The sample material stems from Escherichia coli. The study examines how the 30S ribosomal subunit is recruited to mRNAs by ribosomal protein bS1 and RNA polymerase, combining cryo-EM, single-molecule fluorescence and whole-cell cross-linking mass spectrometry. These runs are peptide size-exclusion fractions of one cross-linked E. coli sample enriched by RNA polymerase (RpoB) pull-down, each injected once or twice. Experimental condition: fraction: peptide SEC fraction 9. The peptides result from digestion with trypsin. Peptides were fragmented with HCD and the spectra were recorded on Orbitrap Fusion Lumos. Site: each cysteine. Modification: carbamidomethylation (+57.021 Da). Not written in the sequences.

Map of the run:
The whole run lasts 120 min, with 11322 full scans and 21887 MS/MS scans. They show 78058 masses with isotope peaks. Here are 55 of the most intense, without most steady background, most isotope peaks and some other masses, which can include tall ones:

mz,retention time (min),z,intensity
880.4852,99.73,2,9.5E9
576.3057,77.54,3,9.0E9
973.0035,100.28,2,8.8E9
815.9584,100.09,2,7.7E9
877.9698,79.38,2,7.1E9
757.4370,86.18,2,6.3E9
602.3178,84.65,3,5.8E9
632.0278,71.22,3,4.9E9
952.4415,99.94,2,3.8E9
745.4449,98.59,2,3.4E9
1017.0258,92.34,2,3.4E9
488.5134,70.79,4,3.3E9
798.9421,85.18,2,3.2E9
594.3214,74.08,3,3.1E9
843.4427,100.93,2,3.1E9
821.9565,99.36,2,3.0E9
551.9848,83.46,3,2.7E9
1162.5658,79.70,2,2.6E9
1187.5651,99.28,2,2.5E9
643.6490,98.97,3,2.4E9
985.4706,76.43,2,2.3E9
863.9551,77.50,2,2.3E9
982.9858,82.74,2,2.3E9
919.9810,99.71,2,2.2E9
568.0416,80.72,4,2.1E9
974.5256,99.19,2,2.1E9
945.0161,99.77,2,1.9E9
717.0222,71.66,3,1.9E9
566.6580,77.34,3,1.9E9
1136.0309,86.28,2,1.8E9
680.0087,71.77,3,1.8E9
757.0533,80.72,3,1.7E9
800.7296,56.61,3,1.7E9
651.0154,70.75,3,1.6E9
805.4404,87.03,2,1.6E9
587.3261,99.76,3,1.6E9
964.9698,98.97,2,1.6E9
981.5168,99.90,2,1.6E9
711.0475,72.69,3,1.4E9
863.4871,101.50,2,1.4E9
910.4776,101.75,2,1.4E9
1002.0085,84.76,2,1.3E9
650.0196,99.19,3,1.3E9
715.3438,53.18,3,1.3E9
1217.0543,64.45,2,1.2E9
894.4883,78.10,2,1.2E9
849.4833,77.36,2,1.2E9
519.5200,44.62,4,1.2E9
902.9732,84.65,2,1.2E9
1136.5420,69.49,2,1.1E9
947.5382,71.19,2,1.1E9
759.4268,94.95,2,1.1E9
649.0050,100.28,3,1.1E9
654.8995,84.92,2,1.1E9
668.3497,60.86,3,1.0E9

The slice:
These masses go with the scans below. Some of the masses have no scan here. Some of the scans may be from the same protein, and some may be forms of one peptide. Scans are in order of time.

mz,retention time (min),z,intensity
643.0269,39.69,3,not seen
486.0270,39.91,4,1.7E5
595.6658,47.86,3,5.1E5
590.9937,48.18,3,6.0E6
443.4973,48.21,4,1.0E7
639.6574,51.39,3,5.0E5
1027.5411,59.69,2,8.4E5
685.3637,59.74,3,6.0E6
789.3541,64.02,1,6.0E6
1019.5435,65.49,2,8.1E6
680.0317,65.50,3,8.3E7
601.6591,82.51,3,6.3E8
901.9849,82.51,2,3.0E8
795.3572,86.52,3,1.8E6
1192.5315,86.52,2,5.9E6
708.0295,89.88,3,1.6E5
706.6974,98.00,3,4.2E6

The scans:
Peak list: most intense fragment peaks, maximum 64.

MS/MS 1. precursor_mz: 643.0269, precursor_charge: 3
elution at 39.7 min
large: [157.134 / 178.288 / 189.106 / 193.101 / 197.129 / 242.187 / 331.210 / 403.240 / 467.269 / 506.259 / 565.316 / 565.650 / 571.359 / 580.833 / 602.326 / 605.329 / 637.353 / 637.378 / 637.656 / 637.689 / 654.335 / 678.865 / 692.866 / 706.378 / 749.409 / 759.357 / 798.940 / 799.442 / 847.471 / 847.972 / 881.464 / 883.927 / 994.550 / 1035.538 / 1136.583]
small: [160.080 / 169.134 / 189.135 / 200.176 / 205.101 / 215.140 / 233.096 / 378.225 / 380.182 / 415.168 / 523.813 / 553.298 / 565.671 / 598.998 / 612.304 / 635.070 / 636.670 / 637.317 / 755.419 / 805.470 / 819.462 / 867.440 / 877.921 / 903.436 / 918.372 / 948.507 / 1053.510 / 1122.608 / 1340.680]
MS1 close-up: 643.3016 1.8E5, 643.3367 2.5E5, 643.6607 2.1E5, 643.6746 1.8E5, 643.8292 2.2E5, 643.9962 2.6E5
Fragment ions:
mz,ion
331.210,y3
403.240,b7++
467.269,b8++
523.813,b9++
553.298,y10-NH3++
571.359,b5
580.833,b10++
637.353,prec-NH3+++
637.378,b11++
637.689,prec-NH3+++ 13C
654.335,y6
678.865,y12++
749.409,y7-H2O
798.940,b14++
805.470,b7
881.464,y8
994.550,y9
1122.608,y10
Peptide: RTSLIPHQLNIAHDVGR
Estimated confidence: 90%
From: RNA polymerase-associated protein RapA (rapA, P60241)

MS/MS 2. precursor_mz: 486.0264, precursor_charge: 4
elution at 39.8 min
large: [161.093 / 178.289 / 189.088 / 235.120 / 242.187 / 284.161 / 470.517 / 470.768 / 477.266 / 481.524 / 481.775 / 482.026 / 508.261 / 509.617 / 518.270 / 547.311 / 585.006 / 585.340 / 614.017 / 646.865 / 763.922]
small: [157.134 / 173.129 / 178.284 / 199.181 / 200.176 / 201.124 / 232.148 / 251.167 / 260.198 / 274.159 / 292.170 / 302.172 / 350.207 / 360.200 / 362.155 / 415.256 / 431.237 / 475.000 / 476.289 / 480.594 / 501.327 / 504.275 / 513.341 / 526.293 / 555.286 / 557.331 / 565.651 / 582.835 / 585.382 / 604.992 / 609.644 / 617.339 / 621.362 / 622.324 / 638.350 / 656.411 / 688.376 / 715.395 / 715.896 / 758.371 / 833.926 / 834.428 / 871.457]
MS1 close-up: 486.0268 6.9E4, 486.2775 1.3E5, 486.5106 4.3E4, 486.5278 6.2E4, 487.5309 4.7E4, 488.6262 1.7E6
Fragment ions:
mz,ion
161.093,a2
173.129,internal SL-CO
189.088,b2
201.124,internal SL
235.120,internal PH
251.167,y4++
284.161,b3-H2O
302.172,b3
415.256,b4
477.266,y12+++
481.524,prec-H2O++++
481.775,prec-NH3++++
482.026,prec-NH3++++ 13C
501.327,y4
509.617,y13+++
526.293,y9++
547.311,y14+++
582.835,y10++
585.006,y15+++
585.340,y15+++ 13C
614.017,y16+++
638.350,y11-NH3++
646.865,y11++
715.395,y12++
715.896,y12++ 13C
763.922,y13++
Peptide: TSLIPHQLNIAHDVGR(me)R
Estimated confidence: 75%
Alternative assignments: TSLIPHQLNIAHDVGRR(me) (5%)
The fragments leave the site open.
From: RNA polymerase-associated protein RapA (rapA, P60241)

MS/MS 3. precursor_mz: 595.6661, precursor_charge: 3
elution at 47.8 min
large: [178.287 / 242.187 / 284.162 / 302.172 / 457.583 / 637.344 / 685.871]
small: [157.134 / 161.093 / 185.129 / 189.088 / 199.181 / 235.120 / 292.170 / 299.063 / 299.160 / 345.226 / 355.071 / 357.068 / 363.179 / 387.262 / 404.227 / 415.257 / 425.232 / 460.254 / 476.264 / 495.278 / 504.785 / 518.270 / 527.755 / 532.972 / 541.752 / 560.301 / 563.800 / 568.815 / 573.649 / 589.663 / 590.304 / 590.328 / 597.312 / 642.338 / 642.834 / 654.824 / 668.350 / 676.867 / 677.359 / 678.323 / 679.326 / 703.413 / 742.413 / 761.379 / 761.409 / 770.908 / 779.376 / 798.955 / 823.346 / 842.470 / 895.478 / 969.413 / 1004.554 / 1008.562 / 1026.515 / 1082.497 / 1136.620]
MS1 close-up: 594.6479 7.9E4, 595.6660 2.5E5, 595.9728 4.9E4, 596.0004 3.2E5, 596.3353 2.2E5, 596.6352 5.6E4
Fragment ions:
mz,ion
157.134,internal IA-CO
161.093,a2
185.129,internal IA
189.088,b2
235.120,internal PH
284.162,b3-H2O
299.160,y5++
302.172,b3
345.226,y3
363.179,internal PHQ
387.262,a4
415.257,b4
460.254,y4
476.264,internal IPHQ
495.278,y13+++
504.785,y9++
532.972,y14+++
560.301,y10-NH3++
568.815,y10++
589.663,prec-H2O+++
590.304,internal PHQLN
597.312,y5
637.344,y11++
668.350,y6
676.867,y12-H2O++
677.359,y12-NH3++
685.871,y12++
742.413,y13++
761.409,b14-H2O++
798.955,y14++
842.470,y15++
895.478,y8
1004.554,b9
1008.562,y9
1136.620,y10
Peptide: TSLIPHQLNIAHDVGR(me)
Estimated confidence: 70%
Alternative assignments: TSLIPHQLNIAHD(me)VGR (20%)
The fragments leave the site open.
From: RNA polymerase-associated protein RapA (rapA, P60241)

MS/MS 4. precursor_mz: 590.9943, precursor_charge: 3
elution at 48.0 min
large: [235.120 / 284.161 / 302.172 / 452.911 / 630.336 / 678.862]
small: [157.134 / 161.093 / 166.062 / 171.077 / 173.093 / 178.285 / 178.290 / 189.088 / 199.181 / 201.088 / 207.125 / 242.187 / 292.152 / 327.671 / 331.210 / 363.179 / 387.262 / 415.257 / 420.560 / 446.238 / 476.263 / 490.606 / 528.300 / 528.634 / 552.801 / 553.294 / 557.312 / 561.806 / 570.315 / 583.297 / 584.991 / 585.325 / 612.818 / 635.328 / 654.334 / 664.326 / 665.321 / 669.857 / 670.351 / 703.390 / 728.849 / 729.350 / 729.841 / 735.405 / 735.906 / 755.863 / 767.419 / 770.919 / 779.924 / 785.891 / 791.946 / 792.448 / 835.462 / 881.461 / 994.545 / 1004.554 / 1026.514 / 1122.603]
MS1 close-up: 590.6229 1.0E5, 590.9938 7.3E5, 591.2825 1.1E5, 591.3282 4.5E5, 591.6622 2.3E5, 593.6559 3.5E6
Against scan 1, the neutral mass is about 156.10 Da lighter. Recurring here: that scan's y3, y6, y8, y9, y10 and y12++. Moved by the same mass: that scan's b5 to 415.257 (b4 here).
Fragment ions:
mz,ion
161.093,a2
171.077,b2-H2O
189.088,b2
207.125,internal PH-CO
235.120,internal PH
284.161,b3-H2O
292.152,y5++
302.172,b3
327.671,y6++
331.210,y3
363.179,internal PHQ
387.262,a4
415.257,b4
446.238,y4
476.263,internal IPHQ
490.606,y13+++
528.300,y14+++
528.634,y14+++ 13C
552.801,y10-H2O++
553.294,y10-NH3++
557.312,y15+++
561.806,y10++
583.297,y5
584.991,prec-H2O+++
585.325,prec-H2O+++ 13C
630.336,y11++
654.334,y6
669.857,y12-H2O++
670.351,y12-NH3++
678.862,y12++
703.390,internal PHQLNI
735.405,y13++
735.906,y13++ 13C
767.419,y7
791.946,y14++
792.448,y14++ 13C
835.462,y15++
881.461,y8
994.545,y9
1004.554,b9
1122.603,y10
Peptide: TSLIPHQLNIAHDVGR
Estimated confidence: 99%
From: RNA polymerase-associated protein RapA (rapA, P60241)

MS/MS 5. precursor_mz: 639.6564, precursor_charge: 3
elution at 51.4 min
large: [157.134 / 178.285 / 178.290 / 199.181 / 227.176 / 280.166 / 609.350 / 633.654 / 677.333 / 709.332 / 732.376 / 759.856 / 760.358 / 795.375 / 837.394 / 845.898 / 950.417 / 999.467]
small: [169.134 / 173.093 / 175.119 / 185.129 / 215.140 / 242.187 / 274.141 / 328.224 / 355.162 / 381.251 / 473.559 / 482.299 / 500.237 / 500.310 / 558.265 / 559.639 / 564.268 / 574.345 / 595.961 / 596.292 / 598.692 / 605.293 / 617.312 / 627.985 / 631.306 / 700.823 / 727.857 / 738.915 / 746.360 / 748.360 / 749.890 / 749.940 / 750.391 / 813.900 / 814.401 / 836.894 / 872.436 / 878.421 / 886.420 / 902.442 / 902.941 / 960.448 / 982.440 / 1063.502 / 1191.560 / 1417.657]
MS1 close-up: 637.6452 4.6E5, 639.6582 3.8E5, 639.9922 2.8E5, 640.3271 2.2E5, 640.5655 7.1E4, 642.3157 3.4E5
Fragment ions:
mz,ion
173.093,internal TA
175.119,y1
199.181,a2
215.140,internal LT
227.176,b2
274.141,internal TAT
328.224,b3
355.162,internal PEQ
381.251,b4-H2O
482.299,b5-H2O
500.310,b5
564.268,y15+++
617.312,y5
633.654,prec-H2O+++
677.333,y12-CH4SO++
700.823,y12-NH3++
709.332,y12++
727.857,y13-CH4SO++
746.360,y6
759.856,y13++
760.358,y13++ 13C
795.375,y14++
813.900,y15-CH4SO++
814.401,y15-CH4SO++ 13C
836.894,y15-H2O++
837.394,y15-H2O++ 13C
845.898,y15++
886.420,y8-CH4SO
902.442,y16++
902.941,y16++ 13C
950.417,y8
1063.502,y9
1191.560,y10
1417.657,y12
Peptide: LLTATPEQLGM(ox)ESHFAR
Estimated confidence: 99%
From: RNA polymerase-associated protein RapA (rapA, P60241)

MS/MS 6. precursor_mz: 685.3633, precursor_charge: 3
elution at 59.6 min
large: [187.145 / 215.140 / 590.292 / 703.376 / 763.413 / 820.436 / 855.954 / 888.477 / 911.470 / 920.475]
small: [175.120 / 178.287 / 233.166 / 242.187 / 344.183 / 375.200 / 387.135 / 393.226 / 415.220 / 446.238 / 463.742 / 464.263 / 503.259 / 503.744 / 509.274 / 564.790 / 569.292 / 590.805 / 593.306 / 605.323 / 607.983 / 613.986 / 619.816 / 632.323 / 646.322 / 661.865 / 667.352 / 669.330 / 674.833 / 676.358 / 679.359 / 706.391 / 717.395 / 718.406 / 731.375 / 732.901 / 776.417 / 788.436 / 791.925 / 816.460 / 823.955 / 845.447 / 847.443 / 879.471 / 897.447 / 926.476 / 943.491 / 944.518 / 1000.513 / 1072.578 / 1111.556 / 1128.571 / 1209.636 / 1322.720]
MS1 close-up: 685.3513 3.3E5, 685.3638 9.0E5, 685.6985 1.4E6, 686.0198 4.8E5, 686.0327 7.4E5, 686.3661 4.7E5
Fragment ions:
mz,ion
175.120,y1
187.145,a2
215.140,b2
344.183,b3
375.200,y3
415.220,b4
446.238,y4
503.259,y5
590.292,y6
605.323,y11++
613.986,y17+++
619.816,b11++
661.865,y12++
667.352,b12-H2O++
676.358,b12++
679.359,prec-H2O+++
703.376,y7
718.406,y13++
732.901,b13++
776.417,b14++
788.436,y15-CH4SO++
791.925,y14++
816.460,y8
820.436,y15++
823.955,y16-CH4SO++
845.447,b8
847.443,y16-NH3++
855.954,y16++
888.477,y17-CH4SO++
911.470,y17-H2O++
920.475,y17++
944.518,y9
1072.578,y10
1209.636,y11
1322.720,y12
Peptide: TIEAGM(ox)ILHQQLLSGAAER
Estimated confidence: 99%
From: RNA polymerase-associated protein RapA (rapA, P60241)

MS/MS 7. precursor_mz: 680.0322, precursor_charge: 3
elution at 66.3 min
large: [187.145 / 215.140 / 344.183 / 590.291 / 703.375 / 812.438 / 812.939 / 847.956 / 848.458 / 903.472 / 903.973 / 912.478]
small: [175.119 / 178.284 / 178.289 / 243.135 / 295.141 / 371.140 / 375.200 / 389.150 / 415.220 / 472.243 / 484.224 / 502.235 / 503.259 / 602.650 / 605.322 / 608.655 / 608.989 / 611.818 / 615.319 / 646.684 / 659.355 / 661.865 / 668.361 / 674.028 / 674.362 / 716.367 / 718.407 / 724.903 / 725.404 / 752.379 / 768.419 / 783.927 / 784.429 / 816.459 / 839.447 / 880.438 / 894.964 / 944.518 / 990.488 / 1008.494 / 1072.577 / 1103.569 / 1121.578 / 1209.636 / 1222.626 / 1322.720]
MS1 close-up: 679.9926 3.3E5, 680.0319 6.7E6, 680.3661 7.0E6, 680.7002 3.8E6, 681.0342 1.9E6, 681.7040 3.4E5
Against scan 6, the neutral mass is about 15.99 Da lighter. The peaks in common include that scan's y8, y9, y10, y11, y11++, y12, y12++ and y13++. Shifted by that mass, divided by the ion's charge: that scan's b11++ to 611.818, b12++ to 668.361, b13++ to 724.903, b14++ to 768.419, y14++ to 783.927.
Fragment ions:
mz,ion
175.119,y1
187.145,a2
215.140,b2
243.135,internal IE
344.183,b3
375.200,y3
389.150,internal EAGM
415.220,b4
472.243,b5
503.259,y5
590.291,y6
605.322,y11++
608.655,y17+++
608.989,y17+++ 13C
611.818,b11++
659.355,b12-H2O++
661.865,y12++
668.361,b12++
674.028,prec-H2O+++
674.362,prec-NH3+++
703.375,y7
716.367,b7
718.407,y13++
724.903,b13++
725.404,b13++ 13C
768.419,b14++
783.927,y14++
784.429,y14++ 13C
812.438,y15++
812.939,y15++ 13C
816.459,y8
839.447,y16-NH3++
847.956,y16++
848.458,y16++ 13C
903.472,y17-H2O++
903.973,y17-NH3++
912.478,y17++
944.518,y9
1072.577,y10
1209.636,y11
1222.626,b11
1322.720,y12
Peptide: TIEAGMILHQQLLSGAAER
Estimated confidence: 99%
From: RNA polymerase-associated protein RapA (rapA, P60241)

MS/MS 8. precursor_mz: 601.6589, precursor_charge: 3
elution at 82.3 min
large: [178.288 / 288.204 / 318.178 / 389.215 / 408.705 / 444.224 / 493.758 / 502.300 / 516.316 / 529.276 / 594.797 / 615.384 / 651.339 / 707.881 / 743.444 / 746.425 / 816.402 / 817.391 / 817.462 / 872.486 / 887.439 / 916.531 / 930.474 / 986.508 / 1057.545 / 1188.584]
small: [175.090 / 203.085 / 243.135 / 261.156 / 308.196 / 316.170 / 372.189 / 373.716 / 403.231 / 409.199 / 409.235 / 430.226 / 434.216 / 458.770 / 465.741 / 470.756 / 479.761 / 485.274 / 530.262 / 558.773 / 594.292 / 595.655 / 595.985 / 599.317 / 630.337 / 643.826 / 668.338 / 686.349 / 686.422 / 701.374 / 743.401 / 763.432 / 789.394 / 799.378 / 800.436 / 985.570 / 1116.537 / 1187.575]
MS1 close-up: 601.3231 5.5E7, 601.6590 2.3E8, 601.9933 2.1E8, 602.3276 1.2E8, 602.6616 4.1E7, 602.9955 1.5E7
Fragment ions:
mz,ion
175.090,internal AM-CO
203.085,internal AM
261.156,y2
308.196,y6++
316.170,internal AML
318.178,y3
372.189,y4-NH3
373.716,y7++
389.215,y4
408.705,b7++
409.235,y8++
434.216,b3
444.224,b8++
458.770,y9++
485.274,y5-NH3
493.758,b9++
502.300,y5
529.276,b10++
594.797,b11++
595.655,prec-H2O+++
595.985,prec-NH3+++
615.384,y6
630.337,b5
651.339,b12++
701.374,b6
707.881,b13++
743.401,b14++
746.425,y7
763.432,y15++
799.378,b7-NH3
800.436,y8-NH3
816.402,b7
817.462,y8
887.439,b8
916.531,y9
986.508,b9
1057.545,b10
1188.584,b11
Peptide: NYRPVADAVAMLLAGNK
Estimated confidence: 99%
From: RNA polymerase-associated protein RapA (rapA, P60241)
Looks chimeric with: ERAEISMLEGAVLDIR, charge 3, m/z 601.32; its peaks: y2 288.204, y3 403.231, y4 516.316, b5 599.317, b6 686.349, y6 686.422, y7 743.444, b7 817.391, y8 872.486, b8 930.474, y9 985.570, b10 1116.537, b11 1187.575

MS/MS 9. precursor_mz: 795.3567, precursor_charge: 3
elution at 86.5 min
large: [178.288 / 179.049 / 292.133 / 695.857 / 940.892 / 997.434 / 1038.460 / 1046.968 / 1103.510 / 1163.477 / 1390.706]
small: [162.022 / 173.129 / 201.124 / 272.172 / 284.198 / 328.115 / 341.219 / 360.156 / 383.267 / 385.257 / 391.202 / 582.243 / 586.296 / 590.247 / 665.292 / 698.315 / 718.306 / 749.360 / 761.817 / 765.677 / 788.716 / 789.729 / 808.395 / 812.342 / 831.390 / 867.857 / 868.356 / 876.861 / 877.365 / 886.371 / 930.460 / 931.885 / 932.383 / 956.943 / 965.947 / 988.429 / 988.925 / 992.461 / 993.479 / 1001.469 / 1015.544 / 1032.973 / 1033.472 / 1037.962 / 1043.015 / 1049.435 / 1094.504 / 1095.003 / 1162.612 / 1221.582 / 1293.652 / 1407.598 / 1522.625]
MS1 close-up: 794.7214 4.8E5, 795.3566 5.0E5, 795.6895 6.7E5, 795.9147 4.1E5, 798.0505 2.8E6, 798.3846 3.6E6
Fragment ions:
mz,ion
179.049,y1
292.133,y2
341.219,internal QLV
360.156,internal PFD
391.202,y3
582.243,b10++
590.247,internal PFDTE
718.306,internal PFDTEQ
761.817,b13++
812.342,b14++
867.857,b15-H2O++
868.356,b8-H2O
876.861,b15++
877.365,b15++ 13C
886.371,b8
931.885,b16-H2O++
932.383,b16-NH3++
940.892,b16++
988.429,b17-H2O++
988.925,b17-NH3++
997.434,b17++
1037.962,b18-H2O++
1038.460,b18-NH3++
1046.968,b18++
1049.435,b9
1094.504,b19-H2O++
1095.003,b19-NH3++
1103.510,b19++
1163.477,b10
1221.582,y10
1407.598,b12
1522.625,b13
Peptide: YAEAQHDAYNPFDTEQLVIC
Estimated confidence: 99%
From: RNA polymerase-associated protein RapA (rapA, P60241)

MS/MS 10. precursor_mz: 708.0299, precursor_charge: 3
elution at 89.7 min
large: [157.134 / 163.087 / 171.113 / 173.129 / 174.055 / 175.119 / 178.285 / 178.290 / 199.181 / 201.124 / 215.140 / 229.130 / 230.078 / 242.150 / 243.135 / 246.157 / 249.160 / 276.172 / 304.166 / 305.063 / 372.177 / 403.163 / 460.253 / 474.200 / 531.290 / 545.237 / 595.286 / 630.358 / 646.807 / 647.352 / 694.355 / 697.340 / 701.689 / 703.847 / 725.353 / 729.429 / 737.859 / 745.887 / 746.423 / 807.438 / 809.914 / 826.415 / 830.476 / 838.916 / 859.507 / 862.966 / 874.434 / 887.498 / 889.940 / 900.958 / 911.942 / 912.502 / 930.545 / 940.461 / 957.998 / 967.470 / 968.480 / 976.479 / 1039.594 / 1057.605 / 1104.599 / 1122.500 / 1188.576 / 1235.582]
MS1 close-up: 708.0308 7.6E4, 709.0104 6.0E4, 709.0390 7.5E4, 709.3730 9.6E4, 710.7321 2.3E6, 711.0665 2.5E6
Fragment ions:
mz,ion
163.087,a1
175.119,y1
229.130,y2-NH3
246.157,y2
276.172,a2
304.166,b2
460.253,y4
531.290,y5
630.358,y6
729.429,y7
830.476,y8
887.498,y9
900.958,y18-H2O++
957.998,y19-NH3++
1039.594,y11-H2O
1057.605,y11
1122.500,b10
1235.582,b11
Peptide: W(kyn)ISDTESELGLGTVVAVDAR
Estimated confidence: 90%
From: RNA polymerase-associated protein RapA (rapA, P60241)

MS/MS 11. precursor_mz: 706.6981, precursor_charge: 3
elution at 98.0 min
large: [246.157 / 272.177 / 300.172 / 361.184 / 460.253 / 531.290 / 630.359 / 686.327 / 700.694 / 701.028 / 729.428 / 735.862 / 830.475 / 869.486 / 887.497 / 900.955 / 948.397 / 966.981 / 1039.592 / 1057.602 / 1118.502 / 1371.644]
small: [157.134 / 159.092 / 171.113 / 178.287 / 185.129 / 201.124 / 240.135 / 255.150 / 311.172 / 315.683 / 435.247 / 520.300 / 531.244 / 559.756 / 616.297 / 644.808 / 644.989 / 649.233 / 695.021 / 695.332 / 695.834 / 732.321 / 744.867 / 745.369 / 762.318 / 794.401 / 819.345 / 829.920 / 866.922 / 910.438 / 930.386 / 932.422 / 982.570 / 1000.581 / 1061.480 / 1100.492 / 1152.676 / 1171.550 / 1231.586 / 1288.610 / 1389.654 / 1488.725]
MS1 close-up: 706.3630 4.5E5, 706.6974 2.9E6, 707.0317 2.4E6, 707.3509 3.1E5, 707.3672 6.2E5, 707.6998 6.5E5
Relative to scan 10, this peptide measures about 4.00 Da lighter. Recurring here: scan 10's y2, y4, y5, y6, y7, y8, y9 and y11. Shifted by that mass: that scan's b2 to 300.172, b10 to 1118.502, b11 to 1231.586.
Fragment ions:
mz,ion
159.092,imm(W)
171.113,internal LG
201.124,internal IS
246.157,y2
272.177,a2
300.172,b2
315.683,y6++
361.184,y3
435.247,y9-H2O++
460.253,y4
520.300,y11-H2O++
531.290,y5
630.359,y6
700.694,prec-H2O+++
701.028,prec-NH3+++
729.428,y7
732.321,b6
830.475,y8
869.486,y9-H2O
887.497,y9
900.955,y18-H2O++
930.386,b8-H2O
948.397,b8
982.570,y10-H2O
1000.581,y10
1039.592,y11-H2O
1057.602,y11
1061.480,b9
1100.492,b10-H2O
1118.502,b10
1152.676,y12-H2O
1231.586,b11
1288.610,b12
1371.644,b13-H2O
1389.654,b13
1488.725,b14
Peptide: WISDTESELGLGTVVAVDAR
Estimated confidence: 99%
From: RNA polymerase-associated protein RapA (rapA, P60241)

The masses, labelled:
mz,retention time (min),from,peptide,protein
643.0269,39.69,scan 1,RTSLIPHQLNIAHDVGR,rapA
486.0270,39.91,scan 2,TSLIPHQLNIAHDVGR(me)R (site uncertain),rapA
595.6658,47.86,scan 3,TSLIPHQLNIAHDVGR(me) (site uncertain),rapA
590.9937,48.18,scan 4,TSLIPHQLNIAHDVGR,rapA
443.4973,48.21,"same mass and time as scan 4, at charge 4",TSLIPHQLNIAHDVGR,rapA
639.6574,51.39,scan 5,LLTATPEQLGM(ox)ESHFAR,rapA
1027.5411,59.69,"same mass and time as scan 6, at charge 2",TIEAGM(ox)ILHQQLLSGAAER,rapA
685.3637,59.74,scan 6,TIEAGM(ox)ILHQQLLSGAAER,rapA
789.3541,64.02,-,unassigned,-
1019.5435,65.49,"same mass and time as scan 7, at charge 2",TIEAGMILHQQLLSGAAER,rapA
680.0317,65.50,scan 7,TIEAGMILHQQLLSGAAER,rapA
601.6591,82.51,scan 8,NYRPVADAVAMLLAGNK,rapA
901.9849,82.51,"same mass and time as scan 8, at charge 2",NYRPVADAVAMLLAGNK,rapA
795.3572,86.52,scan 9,YAEAQHDAYNPFDTEQLVIC,rapA
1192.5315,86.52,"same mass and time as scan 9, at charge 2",YAEAQHDAYNPFDTEQLVIC,rapA
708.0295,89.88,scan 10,W(kyn)ISDTESELGLGTVVAVDAR,rapA
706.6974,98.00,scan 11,WISDTESELGLGTVVAVDAR,rapA

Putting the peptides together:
- Scans 1, 2, 3, 4, 5, 6, 7, 8, 9, 10 and 11: 8 peptides of RNA polymerase-associated protein RapA (rapA, P60241). These scans cover residues 9-28, 151-168, 184-202, 235-254, 311-327 and 348-364 of its 968 residues.